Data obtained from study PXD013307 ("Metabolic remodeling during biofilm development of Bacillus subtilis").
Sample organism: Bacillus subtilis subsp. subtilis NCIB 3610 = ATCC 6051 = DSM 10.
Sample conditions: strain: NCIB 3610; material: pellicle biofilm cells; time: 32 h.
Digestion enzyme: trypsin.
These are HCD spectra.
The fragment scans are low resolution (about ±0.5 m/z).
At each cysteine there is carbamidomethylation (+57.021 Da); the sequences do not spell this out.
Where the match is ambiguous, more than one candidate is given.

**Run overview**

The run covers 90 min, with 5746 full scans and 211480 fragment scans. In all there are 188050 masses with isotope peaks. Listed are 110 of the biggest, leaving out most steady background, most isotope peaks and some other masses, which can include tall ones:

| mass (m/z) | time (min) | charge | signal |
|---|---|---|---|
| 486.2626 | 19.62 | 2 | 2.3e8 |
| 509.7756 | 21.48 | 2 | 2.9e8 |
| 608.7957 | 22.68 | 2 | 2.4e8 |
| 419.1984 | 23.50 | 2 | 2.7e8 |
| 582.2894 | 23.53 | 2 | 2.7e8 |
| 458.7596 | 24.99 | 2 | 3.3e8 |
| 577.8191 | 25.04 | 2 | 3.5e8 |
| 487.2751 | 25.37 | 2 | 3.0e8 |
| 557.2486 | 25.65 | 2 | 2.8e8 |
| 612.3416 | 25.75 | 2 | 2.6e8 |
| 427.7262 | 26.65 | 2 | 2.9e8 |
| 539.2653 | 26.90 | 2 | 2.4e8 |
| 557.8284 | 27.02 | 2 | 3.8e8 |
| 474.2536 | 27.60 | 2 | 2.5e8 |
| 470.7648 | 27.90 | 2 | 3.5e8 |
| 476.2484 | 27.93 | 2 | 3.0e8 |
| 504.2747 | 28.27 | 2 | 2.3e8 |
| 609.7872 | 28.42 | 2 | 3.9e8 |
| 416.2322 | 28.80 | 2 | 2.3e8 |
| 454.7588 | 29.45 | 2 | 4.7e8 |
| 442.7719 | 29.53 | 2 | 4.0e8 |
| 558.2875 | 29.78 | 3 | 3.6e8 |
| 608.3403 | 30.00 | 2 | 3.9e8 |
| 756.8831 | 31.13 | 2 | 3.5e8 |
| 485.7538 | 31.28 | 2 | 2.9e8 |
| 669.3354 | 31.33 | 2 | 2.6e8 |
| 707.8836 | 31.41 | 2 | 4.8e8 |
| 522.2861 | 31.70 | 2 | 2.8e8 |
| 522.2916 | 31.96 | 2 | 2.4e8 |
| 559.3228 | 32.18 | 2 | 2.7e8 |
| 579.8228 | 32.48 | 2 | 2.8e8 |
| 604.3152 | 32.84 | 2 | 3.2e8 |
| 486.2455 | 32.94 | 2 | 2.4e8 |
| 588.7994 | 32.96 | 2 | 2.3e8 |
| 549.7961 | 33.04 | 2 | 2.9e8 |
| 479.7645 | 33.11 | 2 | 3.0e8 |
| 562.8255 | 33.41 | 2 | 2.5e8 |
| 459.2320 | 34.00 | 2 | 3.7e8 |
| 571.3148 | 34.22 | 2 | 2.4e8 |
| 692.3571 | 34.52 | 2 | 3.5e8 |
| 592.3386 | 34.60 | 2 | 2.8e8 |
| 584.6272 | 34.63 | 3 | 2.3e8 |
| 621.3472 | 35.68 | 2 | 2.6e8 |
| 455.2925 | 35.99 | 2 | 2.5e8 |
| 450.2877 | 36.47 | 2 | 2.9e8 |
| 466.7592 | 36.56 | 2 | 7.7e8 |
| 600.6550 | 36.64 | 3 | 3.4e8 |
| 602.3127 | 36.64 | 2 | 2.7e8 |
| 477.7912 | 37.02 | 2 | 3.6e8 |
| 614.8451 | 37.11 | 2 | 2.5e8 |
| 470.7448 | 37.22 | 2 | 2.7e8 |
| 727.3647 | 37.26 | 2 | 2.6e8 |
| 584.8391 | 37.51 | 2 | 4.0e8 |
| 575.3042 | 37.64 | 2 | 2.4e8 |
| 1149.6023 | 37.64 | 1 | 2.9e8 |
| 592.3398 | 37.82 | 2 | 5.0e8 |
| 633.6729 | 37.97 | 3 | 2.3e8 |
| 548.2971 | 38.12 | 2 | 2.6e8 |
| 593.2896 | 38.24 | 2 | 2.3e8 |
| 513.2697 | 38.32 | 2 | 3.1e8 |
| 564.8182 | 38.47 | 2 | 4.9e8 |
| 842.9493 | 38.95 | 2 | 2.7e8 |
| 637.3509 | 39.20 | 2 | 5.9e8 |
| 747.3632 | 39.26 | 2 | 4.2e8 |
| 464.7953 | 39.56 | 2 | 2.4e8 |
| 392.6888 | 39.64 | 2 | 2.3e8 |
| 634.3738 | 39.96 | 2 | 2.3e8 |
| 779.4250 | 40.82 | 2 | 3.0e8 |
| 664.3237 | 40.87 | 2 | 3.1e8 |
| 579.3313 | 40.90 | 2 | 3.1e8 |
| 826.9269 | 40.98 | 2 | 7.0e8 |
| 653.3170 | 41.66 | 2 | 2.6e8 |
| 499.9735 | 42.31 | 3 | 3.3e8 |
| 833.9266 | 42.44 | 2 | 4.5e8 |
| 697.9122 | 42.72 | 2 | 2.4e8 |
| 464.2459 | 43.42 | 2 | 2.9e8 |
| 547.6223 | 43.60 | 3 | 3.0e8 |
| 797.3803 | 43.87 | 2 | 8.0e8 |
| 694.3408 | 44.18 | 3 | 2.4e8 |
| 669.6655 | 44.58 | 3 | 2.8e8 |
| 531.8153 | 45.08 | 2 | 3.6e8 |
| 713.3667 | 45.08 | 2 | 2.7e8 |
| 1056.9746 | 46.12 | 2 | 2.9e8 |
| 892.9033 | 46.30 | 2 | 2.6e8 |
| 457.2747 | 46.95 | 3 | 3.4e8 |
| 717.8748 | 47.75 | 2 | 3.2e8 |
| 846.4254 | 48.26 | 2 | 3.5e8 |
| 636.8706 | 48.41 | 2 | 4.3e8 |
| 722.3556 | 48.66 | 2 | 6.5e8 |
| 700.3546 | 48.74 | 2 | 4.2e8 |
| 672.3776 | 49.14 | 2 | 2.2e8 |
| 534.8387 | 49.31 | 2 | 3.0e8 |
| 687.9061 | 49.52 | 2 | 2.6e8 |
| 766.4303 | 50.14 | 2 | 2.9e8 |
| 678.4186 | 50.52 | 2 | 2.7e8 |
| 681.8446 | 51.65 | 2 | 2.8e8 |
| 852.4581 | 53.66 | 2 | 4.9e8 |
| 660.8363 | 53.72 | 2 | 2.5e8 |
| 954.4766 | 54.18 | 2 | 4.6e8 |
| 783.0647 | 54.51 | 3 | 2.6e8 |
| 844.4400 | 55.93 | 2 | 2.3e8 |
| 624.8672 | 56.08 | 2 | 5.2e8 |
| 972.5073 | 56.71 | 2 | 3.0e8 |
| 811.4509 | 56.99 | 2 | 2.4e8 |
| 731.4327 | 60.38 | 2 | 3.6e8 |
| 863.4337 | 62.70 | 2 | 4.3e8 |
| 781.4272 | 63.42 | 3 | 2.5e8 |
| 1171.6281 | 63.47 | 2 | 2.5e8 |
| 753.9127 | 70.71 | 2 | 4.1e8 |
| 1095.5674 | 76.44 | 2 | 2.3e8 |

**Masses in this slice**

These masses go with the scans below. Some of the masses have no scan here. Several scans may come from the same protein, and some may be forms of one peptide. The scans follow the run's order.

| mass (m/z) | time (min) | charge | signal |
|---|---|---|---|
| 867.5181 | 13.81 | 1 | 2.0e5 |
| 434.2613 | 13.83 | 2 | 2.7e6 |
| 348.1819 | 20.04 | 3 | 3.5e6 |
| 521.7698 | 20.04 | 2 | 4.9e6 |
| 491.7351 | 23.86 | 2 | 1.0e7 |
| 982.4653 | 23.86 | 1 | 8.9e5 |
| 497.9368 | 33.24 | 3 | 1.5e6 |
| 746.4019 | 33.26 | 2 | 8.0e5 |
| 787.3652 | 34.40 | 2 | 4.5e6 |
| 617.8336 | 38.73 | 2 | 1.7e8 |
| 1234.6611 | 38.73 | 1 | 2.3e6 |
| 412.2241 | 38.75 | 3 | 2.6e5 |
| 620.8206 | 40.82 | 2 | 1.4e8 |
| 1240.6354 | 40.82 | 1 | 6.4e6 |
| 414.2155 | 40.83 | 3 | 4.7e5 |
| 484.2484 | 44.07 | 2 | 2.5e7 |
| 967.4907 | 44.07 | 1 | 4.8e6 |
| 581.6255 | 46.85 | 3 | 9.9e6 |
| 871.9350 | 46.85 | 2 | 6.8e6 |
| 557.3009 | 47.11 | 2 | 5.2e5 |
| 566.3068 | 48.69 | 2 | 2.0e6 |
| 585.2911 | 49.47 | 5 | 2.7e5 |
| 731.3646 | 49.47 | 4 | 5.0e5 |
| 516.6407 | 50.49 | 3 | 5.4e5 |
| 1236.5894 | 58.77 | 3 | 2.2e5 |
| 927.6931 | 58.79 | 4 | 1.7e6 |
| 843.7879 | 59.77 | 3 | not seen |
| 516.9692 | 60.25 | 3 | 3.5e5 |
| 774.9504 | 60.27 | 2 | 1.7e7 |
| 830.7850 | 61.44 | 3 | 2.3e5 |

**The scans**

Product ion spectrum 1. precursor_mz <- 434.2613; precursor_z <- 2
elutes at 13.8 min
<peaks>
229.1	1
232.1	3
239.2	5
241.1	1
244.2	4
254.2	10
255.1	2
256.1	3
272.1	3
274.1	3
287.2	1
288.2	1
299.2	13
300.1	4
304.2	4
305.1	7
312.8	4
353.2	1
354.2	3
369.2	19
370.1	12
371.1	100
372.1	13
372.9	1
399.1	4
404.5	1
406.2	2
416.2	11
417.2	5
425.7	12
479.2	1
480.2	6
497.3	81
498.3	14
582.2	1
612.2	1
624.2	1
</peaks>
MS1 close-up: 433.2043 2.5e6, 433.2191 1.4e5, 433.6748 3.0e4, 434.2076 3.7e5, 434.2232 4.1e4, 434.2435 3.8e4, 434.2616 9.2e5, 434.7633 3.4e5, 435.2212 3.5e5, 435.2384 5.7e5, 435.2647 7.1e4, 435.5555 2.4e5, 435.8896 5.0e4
Explained peaks: 244.2 [y2], 497.3 [y4], 256.1 [b2], 371.1 [b3], 480.2 [y4-NH3], 239.2 [b2-NH3], 354.2 [b3-NH3], 372.1 [b3+i], 498.3 [y4+i]
Top hit: VRDPRPK
How sure: 0.95
Alternatives: none close

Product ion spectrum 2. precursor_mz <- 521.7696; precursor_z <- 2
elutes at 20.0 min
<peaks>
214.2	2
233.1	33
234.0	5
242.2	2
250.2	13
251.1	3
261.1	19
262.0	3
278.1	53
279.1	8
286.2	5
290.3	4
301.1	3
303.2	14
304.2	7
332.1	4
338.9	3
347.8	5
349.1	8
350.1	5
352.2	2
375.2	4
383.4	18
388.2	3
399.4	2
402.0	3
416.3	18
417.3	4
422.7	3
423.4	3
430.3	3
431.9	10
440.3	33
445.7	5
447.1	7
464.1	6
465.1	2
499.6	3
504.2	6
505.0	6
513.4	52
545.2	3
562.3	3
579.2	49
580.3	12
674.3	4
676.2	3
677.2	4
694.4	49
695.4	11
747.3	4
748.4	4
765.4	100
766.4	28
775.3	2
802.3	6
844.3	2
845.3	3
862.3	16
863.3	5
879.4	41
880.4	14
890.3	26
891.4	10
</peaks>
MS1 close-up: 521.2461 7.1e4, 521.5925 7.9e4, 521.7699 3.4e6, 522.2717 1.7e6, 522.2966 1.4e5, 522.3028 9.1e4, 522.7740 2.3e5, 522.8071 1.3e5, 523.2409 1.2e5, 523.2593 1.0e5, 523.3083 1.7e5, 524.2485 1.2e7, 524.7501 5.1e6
Explained peaks: 303.2 [y2], 416.3 [y3], 579.2 [y4], 694.4 [y5], 765.4 [y6], 383.4 [y6(2+)], 879.4 [y7], 440.3 [y7(2+)], 278.1 [b2], 349.1 [b3], 464.1 [b4], 286.2 [y2-NH3], 562.3 [y4-NH3], 747.3 [y6-H2O], 261.1 [b2-NH3], 332.1 [b3-NH3], 447.1 [b4-NH3], 250.2 [a2], 417.3 [y3+i], 465.1 [b4+i], 580.3 [y4+i], 695.4 [y5+i], 766.4 [y6+i], 880.4 [y7+i]
Top hit: YNADYIKR
How sure: 0.99
Alternatives: none close

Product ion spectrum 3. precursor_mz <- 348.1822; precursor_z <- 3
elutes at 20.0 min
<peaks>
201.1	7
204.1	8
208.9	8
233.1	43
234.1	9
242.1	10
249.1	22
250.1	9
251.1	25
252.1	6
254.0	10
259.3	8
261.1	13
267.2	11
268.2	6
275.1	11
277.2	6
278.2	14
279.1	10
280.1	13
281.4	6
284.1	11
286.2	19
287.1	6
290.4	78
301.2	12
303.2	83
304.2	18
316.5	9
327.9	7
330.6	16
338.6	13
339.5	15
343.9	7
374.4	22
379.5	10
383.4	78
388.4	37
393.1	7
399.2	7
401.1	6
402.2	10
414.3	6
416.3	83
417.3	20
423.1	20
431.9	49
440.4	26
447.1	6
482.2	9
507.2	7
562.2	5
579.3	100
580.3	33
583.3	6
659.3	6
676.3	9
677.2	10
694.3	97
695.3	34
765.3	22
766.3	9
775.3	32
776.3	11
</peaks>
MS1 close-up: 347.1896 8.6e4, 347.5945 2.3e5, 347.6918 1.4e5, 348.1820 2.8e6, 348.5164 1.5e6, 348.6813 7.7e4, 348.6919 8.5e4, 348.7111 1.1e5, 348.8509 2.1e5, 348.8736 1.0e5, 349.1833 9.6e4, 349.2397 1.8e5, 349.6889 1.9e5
The same neutral mass as scan 2, in a different charge state and at about the same time. The peaks in common include that scan's b2, y2, y3, y4, y5, y6, y6(2+) and y7(2+).
Explained peaks: 303.2 [y2], 416.3 [y3], 579.3 [y4], 290.4 [y4(2+)], 694.3 [y5], 765.3 [y6], 383.4 [y6(2+)], 440.4 [y7(2+)], 278.2 [b2], 233.1 [b4(2+)], 286.2 [y2-NH3], 399.2 [y3-NH3], 417.3 [y3+i], 580.3 [y4+i], 695.3 [y5+i], 766.3 [y6+i]
Top hit: YNADYIKR
How sure: 0.99
Alternatives: none close

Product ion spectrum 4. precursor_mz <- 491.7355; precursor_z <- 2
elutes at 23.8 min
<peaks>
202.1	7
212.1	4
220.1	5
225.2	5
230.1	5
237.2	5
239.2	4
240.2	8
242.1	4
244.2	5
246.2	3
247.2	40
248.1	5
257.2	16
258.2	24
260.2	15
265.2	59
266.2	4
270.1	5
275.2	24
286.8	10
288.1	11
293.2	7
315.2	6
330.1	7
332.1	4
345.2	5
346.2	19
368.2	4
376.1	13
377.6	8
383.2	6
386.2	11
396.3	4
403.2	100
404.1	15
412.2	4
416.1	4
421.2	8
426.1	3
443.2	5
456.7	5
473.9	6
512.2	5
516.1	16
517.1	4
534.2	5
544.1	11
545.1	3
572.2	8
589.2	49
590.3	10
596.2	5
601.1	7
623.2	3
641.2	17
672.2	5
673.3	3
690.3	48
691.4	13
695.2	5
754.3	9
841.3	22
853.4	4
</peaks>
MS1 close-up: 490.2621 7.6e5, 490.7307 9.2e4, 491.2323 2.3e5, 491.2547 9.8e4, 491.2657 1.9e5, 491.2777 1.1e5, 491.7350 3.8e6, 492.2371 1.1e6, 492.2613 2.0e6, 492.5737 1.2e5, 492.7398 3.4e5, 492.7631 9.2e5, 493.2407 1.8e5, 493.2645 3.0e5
Explained peaks: 275.2 [y2], 346.2 [y3], 403.2 [y4], 202.1 [y4(2+)], 589.2 [y5], 690.3 [y6], 853.4 [y7], 293.2 [b2], 257.2 [y2-H2O], 386.2 [y4-NH3], 572.2 [y5-NH3], 376.1 [b3-H2O], 265.2 [a2], 404.1 [y4+i], 590.3 [y5+i], 691.4 [y6+i]
Top hit: EYTWGAQK
How sure: 0.99
Alternatives: none close

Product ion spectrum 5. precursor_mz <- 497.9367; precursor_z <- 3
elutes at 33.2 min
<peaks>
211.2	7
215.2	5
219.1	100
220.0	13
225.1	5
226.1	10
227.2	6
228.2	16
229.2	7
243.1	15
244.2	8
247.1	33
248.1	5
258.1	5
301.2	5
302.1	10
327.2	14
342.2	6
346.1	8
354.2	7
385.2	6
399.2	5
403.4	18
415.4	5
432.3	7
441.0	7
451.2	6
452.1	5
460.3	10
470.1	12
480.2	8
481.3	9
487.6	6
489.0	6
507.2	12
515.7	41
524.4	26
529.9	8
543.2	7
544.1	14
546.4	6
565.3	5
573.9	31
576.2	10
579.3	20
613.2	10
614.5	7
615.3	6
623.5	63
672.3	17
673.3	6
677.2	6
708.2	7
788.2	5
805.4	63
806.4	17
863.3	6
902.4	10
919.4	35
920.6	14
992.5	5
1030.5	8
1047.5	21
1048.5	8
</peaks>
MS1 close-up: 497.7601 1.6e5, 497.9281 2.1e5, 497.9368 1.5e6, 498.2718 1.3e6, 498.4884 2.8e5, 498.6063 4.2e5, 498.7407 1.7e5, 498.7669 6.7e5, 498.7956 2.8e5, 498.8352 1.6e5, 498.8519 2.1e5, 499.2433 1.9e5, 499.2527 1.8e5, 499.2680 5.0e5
Explained peaks: 432.3 [y3], 579.3 [y4], 708.2 [y5], 805.4 [y6], 403.4 [y6(2+)], 919.4 [y7], 460.3 [y7(2+)], 1047.5 [y8], 524.4 [y8(2+)], 573.9 [y9(2+)], 623.5 [y10(2+)], 247.1 [b2], 346.1 [b3], 258.1 [y2-H2O], 902.4 [y7-NH3], 451.2 [y7-H2O(2+)], 1030.5 [y8-NH3], 219.1 [a2], 806.4 [y6+i], 1048.5 [y8+i]
Top hit: FVVVQNPEFREK
How sure: 0.99
Alternatives: none close

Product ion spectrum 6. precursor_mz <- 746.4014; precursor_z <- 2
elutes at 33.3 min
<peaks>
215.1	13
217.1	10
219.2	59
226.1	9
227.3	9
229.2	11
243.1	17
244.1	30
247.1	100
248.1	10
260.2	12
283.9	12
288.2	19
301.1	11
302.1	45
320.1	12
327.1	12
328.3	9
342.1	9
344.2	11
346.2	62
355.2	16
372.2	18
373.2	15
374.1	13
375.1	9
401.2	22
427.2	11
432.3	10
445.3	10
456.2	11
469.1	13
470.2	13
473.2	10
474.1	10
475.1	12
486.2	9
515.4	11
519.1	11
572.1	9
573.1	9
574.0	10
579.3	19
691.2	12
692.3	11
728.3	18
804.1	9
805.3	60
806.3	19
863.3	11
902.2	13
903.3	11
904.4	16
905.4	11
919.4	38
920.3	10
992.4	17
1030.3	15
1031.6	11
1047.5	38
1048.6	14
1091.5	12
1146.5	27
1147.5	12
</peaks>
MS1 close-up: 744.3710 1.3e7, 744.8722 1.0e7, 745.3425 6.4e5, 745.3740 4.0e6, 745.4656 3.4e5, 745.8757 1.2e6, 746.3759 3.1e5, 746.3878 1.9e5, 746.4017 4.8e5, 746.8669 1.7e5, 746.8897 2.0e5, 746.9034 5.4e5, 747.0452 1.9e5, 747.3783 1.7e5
The same neutral mass as scan 5, at another charge and at about the same time. Recurring here: that scan's b2, b3, y3, y4, y6, y7, y8 and y9(2+).
Explained peaks: 432.3 [y3], 579.3 [y4], 805.3 [y6], 919.4 [y7], 1047.5 [y8], 1146.5 [y9], 574.0 [y9(2+)], 247.1 [b2], 346.2 [b3], 445.3 [b4], 573.1 [b5], 229.2 [b2-H2O], 427.2 [b4-H2O], 219.2 [a2], 806.3 [y6+i], 920.3 [y7+i], 1048.6 [y8+i], 1147.5 [y9+i]
Top hit: FVVVQNPEFREK
How sure: 0.99
Alternatives: none close

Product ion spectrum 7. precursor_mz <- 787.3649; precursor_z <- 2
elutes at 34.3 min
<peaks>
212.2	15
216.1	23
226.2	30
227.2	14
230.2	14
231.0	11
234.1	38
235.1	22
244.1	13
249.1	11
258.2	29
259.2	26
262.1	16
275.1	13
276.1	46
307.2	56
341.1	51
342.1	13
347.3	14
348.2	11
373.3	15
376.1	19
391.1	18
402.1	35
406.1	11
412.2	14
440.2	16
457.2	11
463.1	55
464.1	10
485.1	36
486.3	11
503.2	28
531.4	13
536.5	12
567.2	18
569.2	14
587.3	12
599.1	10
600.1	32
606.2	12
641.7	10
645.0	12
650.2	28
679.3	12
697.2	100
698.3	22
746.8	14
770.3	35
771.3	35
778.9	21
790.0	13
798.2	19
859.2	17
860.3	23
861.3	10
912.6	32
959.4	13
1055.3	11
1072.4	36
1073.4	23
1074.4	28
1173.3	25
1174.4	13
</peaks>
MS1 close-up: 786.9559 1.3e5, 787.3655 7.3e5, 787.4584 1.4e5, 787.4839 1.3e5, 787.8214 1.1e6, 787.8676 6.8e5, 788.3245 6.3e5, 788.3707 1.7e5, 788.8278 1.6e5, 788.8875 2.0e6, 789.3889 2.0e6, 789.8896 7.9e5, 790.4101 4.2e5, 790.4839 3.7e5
Explained peaks: 234.1 [y2], 347.3 [y3], 567.2 [y5], 276.1 [b2], 373.3 [b3], 216.1 [y2-H2O], 679.3 [y6-NH3], 258.2 [b2-H2O], 599.1 [b5-NH3], 697.2 [b6-H2O], 860.3 [b7-H2O]
Top hit: QM[Oxidation]PQDVYEGYLSK
How sure: 0.99
Alternatives: none close

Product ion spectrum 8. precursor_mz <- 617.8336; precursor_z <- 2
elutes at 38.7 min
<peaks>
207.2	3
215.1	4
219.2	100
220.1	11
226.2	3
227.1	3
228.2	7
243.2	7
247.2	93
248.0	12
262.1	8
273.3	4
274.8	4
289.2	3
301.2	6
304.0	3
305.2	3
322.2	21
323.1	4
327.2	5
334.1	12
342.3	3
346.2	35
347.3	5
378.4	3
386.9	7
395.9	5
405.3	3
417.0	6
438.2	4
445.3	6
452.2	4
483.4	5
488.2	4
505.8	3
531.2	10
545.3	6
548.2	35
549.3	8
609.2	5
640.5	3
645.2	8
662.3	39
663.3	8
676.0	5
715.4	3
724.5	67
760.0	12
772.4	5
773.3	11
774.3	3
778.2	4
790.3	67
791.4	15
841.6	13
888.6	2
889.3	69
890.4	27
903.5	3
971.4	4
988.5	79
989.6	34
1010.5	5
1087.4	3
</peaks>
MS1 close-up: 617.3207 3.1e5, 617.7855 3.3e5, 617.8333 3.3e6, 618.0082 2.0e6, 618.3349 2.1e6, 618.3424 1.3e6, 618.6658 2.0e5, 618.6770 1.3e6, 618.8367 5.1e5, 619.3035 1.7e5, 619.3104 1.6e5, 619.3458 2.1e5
Against scan 6, the neutral mass is about 257.14 Da lighter. Shared peaks include scan 6's b2, b3 and b4. Moved by the same mass: that scan's y4 to 322.2 (y2 here), y6 to 548.2 (y4 here), y7 to 662.3 (y5 here), y8 to 790.3 (y6 here), y9 to 889.3 (y7 here).
Explained peaks: 322.2 [y2], 548.2 [y4], 662.3 [y5], 790.3 [y6], 889.3 [y7], 988.5 [y8], 247.2 [b2], 346.2 [b3], 445.3 [b4], 304.0 [y2-H2O], 305.2 [y2-NH3], 531.2 [y4-NH3], 645.2 [y5-NH3], 772.4 [y6-H2O], 773.3 [y6-NH3], 971.4 [y8-NH3], 219.2 [a2], 545.3 [a5], 549.3 [y4+i], 663.3 [y5+i], 774.3 [y6-NH3+i], 791.4 [y6+i], 890.4 [y7+i], 989.6 [y8+i]
Top hit: FVVVQNPEFR
How sure: 0.99
Alternatives: none close

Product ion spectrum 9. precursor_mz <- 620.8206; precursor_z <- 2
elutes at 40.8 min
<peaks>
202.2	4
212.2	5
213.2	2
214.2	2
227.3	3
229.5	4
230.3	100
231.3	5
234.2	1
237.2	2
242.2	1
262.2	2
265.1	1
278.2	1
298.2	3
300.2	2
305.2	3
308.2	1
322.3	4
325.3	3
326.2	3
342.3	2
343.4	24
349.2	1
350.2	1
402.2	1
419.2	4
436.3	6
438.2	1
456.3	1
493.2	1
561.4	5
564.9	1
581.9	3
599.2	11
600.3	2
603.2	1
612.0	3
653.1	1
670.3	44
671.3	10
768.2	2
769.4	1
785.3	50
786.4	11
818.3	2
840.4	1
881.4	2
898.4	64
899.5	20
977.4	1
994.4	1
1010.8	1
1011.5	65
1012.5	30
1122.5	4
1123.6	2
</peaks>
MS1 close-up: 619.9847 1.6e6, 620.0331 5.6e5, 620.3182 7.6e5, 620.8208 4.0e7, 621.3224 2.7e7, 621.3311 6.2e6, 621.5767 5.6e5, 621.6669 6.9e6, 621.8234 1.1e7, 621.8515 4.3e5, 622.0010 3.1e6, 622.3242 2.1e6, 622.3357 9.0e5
Explained peaks: 322.3 [y2], 436.3 [y3], 599.2 [y4], 670.3 [y5], 785.3 [y6], 898.4 [y7], 1011.5 [y8], 230.3 [b2], 343.4 [b3], 305.2 [y2-NH3], 419.2 [y3-NH3], 768.2 [y6-NH3], 1122.5 [y9-NH3], 561.4 [y9-H2O(2+)], 212.2 [b2-H2O], 325.3 [b3-H2O], 326.2 [b3-NH3], 202.2 [a2], 612.0 [prec-H2O(2+)], 600.3 [y4+i], 671.3 [y5+i], 769.4 [y6-NH3+i], 786.4 [y6+i], 899.5 [y7+i], 1012.5 [y8+i], 1123.6 [y9-NH3+i]
Top hit: TQILDAYNFR
How sure: 0.99
Alternatives: none close

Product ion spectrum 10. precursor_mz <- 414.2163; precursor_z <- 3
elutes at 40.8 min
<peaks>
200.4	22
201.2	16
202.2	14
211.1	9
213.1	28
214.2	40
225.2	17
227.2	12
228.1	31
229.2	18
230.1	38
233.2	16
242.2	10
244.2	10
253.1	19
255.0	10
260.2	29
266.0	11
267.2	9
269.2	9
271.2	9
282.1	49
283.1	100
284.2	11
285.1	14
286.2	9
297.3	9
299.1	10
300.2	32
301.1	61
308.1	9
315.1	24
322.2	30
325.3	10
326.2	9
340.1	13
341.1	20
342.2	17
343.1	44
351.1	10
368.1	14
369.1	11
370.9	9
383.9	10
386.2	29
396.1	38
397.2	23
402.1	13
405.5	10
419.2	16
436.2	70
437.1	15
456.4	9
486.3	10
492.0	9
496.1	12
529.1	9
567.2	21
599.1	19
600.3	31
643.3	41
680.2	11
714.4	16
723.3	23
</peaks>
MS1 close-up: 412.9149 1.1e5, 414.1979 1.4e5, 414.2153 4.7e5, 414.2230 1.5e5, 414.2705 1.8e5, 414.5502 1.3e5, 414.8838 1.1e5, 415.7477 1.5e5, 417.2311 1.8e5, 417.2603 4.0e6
The same neutral mass as scan 9, in a different charge state and at about the same time. Recurring here: scan 9's b2, b3, y2 and y3.
Explained peaks: 322.2 [y2], 436.2 [y3], 300.2 [y4(2+)], 230.1 [b2], 343.1 [b3], 419.2 [y3-NH3], 315.1 [a3], 437.1 [y3+i]
Top hit: TQILDAYNFR
How sure: 0.99
Alternatives: none close

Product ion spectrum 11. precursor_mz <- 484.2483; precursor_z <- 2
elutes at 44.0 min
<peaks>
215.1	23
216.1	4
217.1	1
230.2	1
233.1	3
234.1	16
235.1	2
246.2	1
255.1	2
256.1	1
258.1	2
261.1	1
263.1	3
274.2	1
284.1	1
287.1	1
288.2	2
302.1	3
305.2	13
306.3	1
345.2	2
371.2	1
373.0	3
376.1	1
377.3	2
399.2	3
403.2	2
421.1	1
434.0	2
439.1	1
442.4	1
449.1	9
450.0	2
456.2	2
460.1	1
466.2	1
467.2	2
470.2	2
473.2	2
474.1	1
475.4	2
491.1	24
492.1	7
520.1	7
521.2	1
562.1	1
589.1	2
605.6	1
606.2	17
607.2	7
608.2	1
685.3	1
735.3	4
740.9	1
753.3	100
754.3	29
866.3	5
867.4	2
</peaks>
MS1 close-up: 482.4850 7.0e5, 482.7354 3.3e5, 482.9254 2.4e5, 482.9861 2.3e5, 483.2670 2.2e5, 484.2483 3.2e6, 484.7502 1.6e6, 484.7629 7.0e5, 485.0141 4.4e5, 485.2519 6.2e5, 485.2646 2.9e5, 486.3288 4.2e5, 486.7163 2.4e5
Explained peaks: 234.1 [y2], 305.2 [y3], 491.1 [y4], 606.2 [y5], 753.3 [y6], 377.3 [y6(2+)], 866.3 [y7], 215.1 [b2], 288.2 [y3-NH3], 589.1 [y5-NH3], 735.3 [y6-H2O], 449.1 [a4], 492.1 [y4+i], 607.2 [y5+i], 754.3 [y6+i], 867.4 [y7+i]
Top hit: TLFDWASK
How sure: 0.99
Alternatives: none close

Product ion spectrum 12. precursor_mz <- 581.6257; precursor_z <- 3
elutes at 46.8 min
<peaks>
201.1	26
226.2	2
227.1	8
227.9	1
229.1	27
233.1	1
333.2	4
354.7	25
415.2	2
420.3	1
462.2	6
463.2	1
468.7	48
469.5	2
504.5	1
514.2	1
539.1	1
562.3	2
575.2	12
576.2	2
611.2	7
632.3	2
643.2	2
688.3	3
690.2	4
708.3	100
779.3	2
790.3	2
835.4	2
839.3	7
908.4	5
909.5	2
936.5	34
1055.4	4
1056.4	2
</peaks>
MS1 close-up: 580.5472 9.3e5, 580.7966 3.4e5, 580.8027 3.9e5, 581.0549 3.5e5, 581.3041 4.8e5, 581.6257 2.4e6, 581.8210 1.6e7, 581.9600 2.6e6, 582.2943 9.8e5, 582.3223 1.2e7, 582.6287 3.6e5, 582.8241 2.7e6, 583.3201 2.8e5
Explained peaks: 333.2 [y3], 462.2 [y4], 575.2 [y5], 688.3 [y6], 835.4 [y7], 632.3 [b6], 779.3 [b7], 908.4 [b8], 1055.4 [b9], 463.2 [y4+i], 576.2 [y5+i], 909.5 [b8+i], 1056.4 [b9+i]
Top hit: KVSDSDFEFILETGR
How sure: 0.90
Alternatives: none close

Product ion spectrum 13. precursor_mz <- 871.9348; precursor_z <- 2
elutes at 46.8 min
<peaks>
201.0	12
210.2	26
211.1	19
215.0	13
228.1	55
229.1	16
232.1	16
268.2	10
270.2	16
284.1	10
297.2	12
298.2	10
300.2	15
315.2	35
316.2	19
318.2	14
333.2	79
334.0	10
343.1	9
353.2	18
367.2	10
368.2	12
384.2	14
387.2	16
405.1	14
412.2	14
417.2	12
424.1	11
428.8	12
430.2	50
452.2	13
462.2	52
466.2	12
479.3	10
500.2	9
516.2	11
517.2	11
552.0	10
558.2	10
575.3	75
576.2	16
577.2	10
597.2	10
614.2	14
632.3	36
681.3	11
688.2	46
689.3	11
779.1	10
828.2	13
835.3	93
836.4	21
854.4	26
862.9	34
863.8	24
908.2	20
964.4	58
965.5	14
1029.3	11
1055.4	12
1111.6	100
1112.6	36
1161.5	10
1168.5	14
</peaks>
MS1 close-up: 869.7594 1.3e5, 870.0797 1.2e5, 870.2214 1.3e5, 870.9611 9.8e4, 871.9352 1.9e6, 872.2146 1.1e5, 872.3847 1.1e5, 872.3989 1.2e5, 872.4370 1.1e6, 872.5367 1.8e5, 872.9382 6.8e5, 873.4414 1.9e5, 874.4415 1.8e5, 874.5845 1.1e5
The same neutral mass as scan 12, in a different charge state and at about the same time. Recurring here: scan 12's b6, b8, b9, y3, y4, y5, y6 and y7.
Explained peaks: 232.1 [y2], 333.2 [y3], 462.2 [y4], 575.3 [y5], 688.2 [y6], 835.3 [y7], 964.4 [y8], 1111.6 [y9], 228.1 [b2], 315.2 [b3], 430.2 [b4], 632.3 [b6], 908.2 [b8], 1055.4 [b9], 1168.5 [b10], 215.0 [y2-NH3], 558.2 [y5-NH3], 210.2 [b2-H2O], 297.2 [b3-H2O], 412.2 [b4-H2O], 500.2 [b5-NH3], 614.2 [b6-H2O], 862.9 [prec-H2O(2+)], 576.2 [y5+i], 689.3 [y6+i], 836.4 [y7+i], 965.5 [y8+i], 1112.6 [y9+i]
Top hit: KVSDSDFEFILETGR
How sure: 0.99
Alternatives: none close

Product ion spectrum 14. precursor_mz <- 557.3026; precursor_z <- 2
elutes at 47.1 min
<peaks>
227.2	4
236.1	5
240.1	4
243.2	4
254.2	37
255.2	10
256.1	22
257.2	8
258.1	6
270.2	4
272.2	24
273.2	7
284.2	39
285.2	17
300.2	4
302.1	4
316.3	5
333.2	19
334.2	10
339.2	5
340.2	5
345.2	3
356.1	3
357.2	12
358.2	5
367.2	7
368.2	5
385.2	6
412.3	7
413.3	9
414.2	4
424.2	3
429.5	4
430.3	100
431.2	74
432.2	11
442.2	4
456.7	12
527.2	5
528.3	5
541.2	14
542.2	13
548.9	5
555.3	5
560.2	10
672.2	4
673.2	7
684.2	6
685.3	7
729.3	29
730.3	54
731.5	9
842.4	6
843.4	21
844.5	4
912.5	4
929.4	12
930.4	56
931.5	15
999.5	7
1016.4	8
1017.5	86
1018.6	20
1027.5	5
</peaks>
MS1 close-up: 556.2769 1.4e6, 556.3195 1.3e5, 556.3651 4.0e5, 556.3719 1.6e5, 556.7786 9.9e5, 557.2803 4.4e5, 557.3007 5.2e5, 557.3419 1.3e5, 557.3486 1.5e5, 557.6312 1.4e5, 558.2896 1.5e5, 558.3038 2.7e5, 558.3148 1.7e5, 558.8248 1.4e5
Explained peaks: 333.2 [y2], 430.3 [y3], 729.3 [y6], 842.4 [y7], 929.4 [y8], 1016.4 [y9], 272.2 [b3], 385.2 [b4], 442.2 [b5], 555.3 [b6], 684.2 [b7], 412.3 [y3-H2O], 541.2 [y4-H2O], 912.5 [y8-NH3], 999.5 [y9-NH3], 254.2 [b3-H2O], 367.2 [b4-H2O], 424.2 [b5-H2O], 357.2 [a4]
Top hit: PSSLGLEPWK
How sure: 0.99
Alternatives: none close

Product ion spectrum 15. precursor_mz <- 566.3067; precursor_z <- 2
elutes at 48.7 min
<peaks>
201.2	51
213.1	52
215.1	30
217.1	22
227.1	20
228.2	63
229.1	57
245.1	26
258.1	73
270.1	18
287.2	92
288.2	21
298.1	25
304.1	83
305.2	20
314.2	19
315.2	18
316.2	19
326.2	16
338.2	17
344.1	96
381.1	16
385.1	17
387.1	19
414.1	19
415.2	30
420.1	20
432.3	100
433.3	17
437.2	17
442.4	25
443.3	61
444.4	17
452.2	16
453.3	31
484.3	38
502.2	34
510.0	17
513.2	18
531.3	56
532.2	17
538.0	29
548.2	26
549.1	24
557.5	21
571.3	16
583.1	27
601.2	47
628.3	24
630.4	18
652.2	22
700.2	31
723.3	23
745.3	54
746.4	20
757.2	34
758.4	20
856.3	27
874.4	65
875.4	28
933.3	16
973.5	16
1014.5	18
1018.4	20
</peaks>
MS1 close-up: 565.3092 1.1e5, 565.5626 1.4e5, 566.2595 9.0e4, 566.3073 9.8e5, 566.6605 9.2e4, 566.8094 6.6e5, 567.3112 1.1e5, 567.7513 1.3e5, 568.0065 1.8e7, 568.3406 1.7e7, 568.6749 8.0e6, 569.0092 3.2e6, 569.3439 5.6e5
Explained peaks: 304.1 [y2], 432.3 [y3], 531.3 [y4], 630.4 [y5], 745.3 [y6], 874.4 [y7], 973.5 [y8], 258.1 [b3], 387.1 [b4], 502.2 [b5], 601.2 [b6], 700.2 [b7], 1014.5 [b9], 583.1 [b6-H2O], 557.5 [prec-H2O(2+)], 433.3 [y3+i], 532.2 [y4+i], 746.4 [y6+i], 875.4 [y7+i]
Top hit: SAVEDVVKWV
How sure: 0.99
Alternatives: none close

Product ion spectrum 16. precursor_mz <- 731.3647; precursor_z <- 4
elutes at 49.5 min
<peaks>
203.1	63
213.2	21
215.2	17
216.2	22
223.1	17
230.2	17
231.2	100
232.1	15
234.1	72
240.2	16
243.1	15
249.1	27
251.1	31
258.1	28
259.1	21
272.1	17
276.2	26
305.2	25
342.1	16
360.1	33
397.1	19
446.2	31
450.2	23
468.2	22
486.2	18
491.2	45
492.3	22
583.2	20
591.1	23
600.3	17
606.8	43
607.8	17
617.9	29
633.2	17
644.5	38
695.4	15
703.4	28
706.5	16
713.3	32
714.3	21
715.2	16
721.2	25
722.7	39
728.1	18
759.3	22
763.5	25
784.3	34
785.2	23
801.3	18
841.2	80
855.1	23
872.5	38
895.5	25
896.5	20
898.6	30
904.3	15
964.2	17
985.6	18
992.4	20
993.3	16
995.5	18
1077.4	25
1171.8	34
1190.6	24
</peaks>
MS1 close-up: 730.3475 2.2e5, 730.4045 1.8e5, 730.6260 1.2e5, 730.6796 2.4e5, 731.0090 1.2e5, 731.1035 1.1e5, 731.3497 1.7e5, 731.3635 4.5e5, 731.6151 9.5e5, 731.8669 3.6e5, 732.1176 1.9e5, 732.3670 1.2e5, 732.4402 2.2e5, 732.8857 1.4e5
Compared with scan 11, the neutral mass is about 1954.95 Da heavier. Recurring here: scan 11's y2, y3 and y4.
Explained peaks: 234.1 [y2], 305.2 [y3], 491.2 [y4], 728.1 [y12(2+)], 784.3 [y13(2+)], 841.2 [y14(2+)], 606.8 [y15(3+)], 644.5 [y16(3+)], 231.2 [b2], 360.1 [b3], 992.4 [b8], 213.2 [b2-H2O], 342.1 [b3-H2O], 203.1 [a2], 993.3 [b8+i]
Top hit: TEEFQKNDLHLLESDRTLFDWASK
How sure: 0.99
Alternatives: none close

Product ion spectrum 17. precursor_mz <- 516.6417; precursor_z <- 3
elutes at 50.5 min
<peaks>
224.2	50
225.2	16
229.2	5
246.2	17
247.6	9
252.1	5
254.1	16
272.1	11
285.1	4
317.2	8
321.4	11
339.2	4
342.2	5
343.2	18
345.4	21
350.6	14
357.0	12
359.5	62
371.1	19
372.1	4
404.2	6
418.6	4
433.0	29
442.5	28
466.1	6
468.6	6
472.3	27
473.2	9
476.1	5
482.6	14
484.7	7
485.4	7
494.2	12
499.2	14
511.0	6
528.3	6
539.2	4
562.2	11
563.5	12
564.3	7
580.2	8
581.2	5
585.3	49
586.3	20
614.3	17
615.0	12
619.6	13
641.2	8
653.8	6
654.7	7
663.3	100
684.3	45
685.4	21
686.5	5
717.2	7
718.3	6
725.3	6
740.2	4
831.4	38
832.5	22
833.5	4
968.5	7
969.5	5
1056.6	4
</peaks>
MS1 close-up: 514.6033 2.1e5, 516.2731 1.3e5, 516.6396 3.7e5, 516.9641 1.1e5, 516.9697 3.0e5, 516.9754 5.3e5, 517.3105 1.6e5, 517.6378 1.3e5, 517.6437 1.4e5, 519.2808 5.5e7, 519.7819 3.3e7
Explained peaks: 246.2 [y2], 472.3 [y4], 585.3 [y5], 684.3 [y6], 831.4 [y7], 968.5 [y8], 484.7 [y8(2+)], 528.3 [y9(2+)], 653.8 [y12(2+)], 339.2 [b3], 580.2 [b6], 717.2 [b7], 433.0 [b8(2+)], 482.6 [b9(2+)], 342.2 [y3-NH3], 224.2 [b2-H2O], 562.2 [b6-H2O], 350.6 [b7-NH3(2+) or b7-H2O(2+)], 359.5 [b7(2+) or y3], 473.2 [y4+i], 586.3 [y5+i], 685.4 [y6+i], 832.5 [y7+i], 969.5 [y8+i]
Top hit: QLPT[Dehydrated]ASHFVLILAR
How sure: 0.75
Alternatives: none close

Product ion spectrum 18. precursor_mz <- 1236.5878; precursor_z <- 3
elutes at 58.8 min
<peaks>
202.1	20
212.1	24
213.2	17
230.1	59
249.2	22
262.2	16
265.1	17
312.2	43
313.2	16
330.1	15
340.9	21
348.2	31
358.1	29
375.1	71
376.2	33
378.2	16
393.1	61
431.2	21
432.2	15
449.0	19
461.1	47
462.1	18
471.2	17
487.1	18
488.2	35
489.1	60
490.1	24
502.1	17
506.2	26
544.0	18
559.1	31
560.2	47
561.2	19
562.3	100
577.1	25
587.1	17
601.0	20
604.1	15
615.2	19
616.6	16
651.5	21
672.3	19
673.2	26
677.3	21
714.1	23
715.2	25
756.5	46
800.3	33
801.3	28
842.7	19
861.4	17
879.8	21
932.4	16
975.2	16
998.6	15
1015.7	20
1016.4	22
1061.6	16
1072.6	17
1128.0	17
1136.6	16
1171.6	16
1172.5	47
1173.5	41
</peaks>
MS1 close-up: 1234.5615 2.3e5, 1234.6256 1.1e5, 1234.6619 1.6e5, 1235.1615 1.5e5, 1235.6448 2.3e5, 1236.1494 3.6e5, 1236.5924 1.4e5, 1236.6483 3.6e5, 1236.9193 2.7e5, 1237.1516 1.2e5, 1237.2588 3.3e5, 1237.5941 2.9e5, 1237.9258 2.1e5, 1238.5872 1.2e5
Explained peaks: 312.2 [y2], 562.3 [y4], 677.3 [y5], 1172.5 [y9], 651.5 [y10(2+)], 756.5 [y12(2+)], 1015.7 [y17(2+)], 1171.6 [y20(2+)], 230.1 [b2], 393.1 [b3], 506.2 [b4], 861.4 [b8], 212.1 [b2-H2O], 375.1 [b3-H2O], 488.2 [b4-H2O], 560.2 [b5-NH3], 202.1 [a2], 561.2 [b5-NH3+i], 1173.5 [y9+i]
Top hit: QTYIALGNMMTAAAQIGVDSCPIEGFQYDHIHR
How sure: 0.90
Alternatives: none close

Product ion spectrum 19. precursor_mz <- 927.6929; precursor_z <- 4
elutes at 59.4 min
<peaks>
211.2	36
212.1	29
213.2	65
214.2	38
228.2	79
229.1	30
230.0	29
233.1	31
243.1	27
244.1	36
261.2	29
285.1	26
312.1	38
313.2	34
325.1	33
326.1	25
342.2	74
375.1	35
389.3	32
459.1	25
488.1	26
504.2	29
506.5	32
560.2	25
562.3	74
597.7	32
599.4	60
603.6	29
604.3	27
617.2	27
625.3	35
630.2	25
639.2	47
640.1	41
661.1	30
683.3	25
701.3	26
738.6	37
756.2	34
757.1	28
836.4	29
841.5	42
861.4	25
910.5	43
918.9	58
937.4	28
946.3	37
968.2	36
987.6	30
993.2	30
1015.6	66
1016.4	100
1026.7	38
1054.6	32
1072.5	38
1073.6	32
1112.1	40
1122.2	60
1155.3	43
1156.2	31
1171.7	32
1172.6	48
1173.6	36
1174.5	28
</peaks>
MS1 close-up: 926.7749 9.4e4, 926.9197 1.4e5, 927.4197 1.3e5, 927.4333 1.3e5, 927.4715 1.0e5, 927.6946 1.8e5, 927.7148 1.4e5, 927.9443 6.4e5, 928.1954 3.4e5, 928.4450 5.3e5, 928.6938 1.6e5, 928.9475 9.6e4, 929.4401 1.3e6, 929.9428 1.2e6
Same neutral mass as scan 18, in a different charge state. Recurring here: scan 18's b8, y2, y4, y9, y17(2+) and y20(2+).
Explained peaks: 312.1 [y2], 562.3 [y4], 968.2 [y7], 1172.6 [y9], 836.4 [y13(2+)], 937.4 [y15(2+)], 1015.6 [y17(2+)], 1072.5 [y18(2+)], 1171.7 [y20(2+)], 861.4 [b8], 488.1 [b4-H2O], 560.2 [b5-NH3], 1173.6 [y9+i]
Top hit: QTYIALGNMMTAAAQIGVDSCPIEGFQYDHIHR
How sure: 0.90
Alternatives: none close

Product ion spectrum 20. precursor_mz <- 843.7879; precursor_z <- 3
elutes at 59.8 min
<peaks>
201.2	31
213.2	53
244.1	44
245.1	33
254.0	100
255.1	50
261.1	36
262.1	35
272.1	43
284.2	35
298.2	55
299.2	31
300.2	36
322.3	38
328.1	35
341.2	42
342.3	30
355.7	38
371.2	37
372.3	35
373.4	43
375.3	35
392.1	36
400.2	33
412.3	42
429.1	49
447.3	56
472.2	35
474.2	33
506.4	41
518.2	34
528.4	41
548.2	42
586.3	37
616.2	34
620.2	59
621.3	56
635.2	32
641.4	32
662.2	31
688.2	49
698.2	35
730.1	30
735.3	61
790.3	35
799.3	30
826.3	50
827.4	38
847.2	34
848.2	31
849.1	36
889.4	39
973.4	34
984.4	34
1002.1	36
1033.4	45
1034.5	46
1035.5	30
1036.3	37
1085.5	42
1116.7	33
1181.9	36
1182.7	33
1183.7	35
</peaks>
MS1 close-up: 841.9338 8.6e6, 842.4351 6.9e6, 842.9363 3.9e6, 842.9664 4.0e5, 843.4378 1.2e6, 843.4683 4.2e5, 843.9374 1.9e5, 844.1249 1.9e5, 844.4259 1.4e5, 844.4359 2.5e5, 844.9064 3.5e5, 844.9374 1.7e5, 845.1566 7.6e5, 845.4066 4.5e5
Compared with scan 8, the neutral mass is about 1294.69 Da heavier. Recurring here: scan 8's y4, y5, y6 and y7.
Explained peaks: 548.2 [y4], 662.2 [y5], 790.3 [y6], 889.4 [y7], 973.4 [y16(2+)], 1116.7 [y19(2+)], 201.2 [b2], 298.2 [b3], 472.2 [b5]
Top hit: LSPSSLGLEPWKFVVVQNPEFR
How sure: 0.90
Alternatives: none close

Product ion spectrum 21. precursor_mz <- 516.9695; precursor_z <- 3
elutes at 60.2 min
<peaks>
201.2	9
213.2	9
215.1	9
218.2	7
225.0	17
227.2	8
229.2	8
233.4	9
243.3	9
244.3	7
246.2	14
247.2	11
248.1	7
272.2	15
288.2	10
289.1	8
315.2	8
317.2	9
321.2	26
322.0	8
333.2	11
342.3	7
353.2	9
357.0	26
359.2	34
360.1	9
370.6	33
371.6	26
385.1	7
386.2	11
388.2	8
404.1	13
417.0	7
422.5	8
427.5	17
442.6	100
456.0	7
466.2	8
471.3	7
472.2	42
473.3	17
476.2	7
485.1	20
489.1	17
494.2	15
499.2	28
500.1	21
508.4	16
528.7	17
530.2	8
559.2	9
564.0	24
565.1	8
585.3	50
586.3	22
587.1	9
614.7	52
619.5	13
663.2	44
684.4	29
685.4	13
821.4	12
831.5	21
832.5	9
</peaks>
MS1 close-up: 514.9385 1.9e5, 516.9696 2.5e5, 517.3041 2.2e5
Explained peaks: 246.2 [y2], 359.2 [y3], 472.2 [y4], 585.3 [y5], 684.4 [y6], 831.5 [y7], 528.7 [y9(2+)], 564.0 [y10(2+)], 614.7 [y11(2+)], 663.2 [y12(2+)], 442.6 [y12(3+)], 225.0 [b2], 494.2 [b5], 530.2 [b10-H2O(2+)], 466.2 [a5], 360.1 [y3+i], 473.3 [y4+i], 586.3 [y5+i], 685.4 [y6+i], 832.5 [y7+i]
Top hit: [Gln->pyro-Glu]-QLPTASHFVLILAR
How sure: 0.99
Alternatives: none close

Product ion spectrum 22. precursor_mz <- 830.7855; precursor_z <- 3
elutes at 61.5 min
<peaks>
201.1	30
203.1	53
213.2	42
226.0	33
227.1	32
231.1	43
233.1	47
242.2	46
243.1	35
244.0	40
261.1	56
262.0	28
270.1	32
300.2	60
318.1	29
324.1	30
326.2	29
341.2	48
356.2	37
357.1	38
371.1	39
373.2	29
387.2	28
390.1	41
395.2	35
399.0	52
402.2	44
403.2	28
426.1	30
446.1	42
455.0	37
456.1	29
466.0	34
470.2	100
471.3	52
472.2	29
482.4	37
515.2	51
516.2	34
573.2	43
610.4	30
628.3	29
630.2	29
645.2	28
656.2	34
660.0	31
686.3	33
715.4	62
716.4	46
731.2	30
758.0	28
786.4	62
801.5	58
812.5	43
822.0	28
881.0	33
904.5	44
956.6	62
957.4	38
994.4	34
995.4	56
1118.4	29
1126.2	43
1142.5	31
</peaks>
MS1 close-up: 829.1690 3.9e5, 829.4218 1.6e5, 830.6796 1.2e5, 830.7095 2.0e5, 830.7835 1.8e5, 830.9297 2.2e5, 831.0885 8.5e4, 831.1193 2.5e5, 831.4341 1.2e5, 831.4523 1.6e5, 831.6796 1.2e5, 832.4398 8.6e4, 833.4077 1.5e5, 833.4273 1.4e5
Explained peaks: none made
Top hit: no peptide assigned

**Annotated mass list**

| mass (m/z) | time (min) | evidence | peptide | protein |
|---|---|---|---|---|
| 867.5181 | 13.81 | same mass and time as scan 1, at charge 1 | VRDPRPK | yfkO |
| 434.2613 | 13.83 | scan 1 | VRDPRPK | yfkO |
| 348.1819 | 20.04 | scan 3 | YNADYIKR | yfkO |
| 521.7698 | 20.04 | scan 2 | YNADYIKR | yfkO |
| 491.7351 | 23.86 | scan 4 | EYTWGAQK | yfkO |
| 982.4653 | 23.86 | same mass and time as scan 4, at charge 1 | EYTWGAQK | yfkO |
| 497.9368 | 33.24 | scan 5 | FVVVQNPEFREK | yfkO |
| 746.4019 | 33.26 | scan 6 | FVVVQNPEFREK | yfkO |
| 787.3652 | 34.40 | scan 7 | QM[Oxidation]PQDVYEGYLSK | yfkO |
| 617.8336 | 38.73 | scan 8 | FVVVQNPEFR | yfkO |
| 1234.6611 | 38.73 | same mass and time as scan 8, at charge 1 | FVVVQNPEFR | yfkO |
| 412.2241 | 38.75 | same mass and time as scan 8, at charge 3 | FVVVQNPEFR | yfkO |
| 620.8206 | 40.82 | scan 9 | TQILDAYNFR | yfkO |
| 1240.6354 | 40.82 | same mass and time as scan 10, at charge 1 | TQILDAYNFR | yfkO |
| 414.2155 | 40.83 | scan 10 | TQILDAYNFR | yfkO |
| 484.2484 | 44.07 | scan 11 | TLFDWASK | yfkO |
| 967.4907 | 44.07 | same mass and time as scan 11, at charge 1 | TLFDWASK | yfkO |
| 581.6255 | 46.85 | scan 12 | KVSDSDFEFILETGR | yfkO |
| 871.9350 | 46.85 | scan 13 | KVSDSDFEFILETGR | yfkO |
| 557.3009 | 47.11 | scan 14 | PSSLGLEPWK | yfkO |
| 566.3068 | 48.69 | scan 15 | SAVEDVVKWV | yfkO |
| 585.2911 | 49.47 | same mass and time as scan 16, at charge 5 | TEEFQKNDLHLLESDRTLFDWASK | yfkO |
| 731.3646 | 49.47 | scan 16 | TEEFQKNDLHLLESDRTLFDWASK | yfkO |
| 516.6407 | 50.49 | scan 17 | QLPT[Dehydrated]ASHFVLILAR (uncertain) | yfkO, if the peptide is right |
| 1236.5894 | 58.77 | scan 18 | QTYIALGNMMTAAAQIGVDSCPIEGFQYDHIHR | yfkO |
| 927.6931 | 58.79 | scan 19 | QTYIALGNMMTAAAQIGVDSCPIEGFQYDHIHR | yfkO |
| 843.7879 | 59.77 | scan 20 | LSPSSLGLEPWKFVVVQNPEFR | yfkO |
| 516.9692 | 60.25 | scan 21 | [Gln->pyro-Glu]-QLPTASHFVLILAR | yfkO |
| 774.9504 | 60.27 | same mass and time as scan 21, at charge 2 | [Gln->pyro-Glu]-QLPTASHFVLILAR | yfkO |
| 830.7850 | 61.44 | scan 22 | unknown | - |

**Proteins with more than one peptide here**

- Scans 1, 2, 3, 4, 5, 6, 7, 8, 9, 10, 11, 12, 13, 14, 15, 16, 18, 19, 20 and 21: 15 peptides of Putative NAD(P)H nitroreductase YfkO (yfkO, O34475). These scans cover residues 6-15, 26-64, 67-88, 95-102, 109-178, 203-209 and 212-221 of its 221 residues. Scan 17 may belong here too.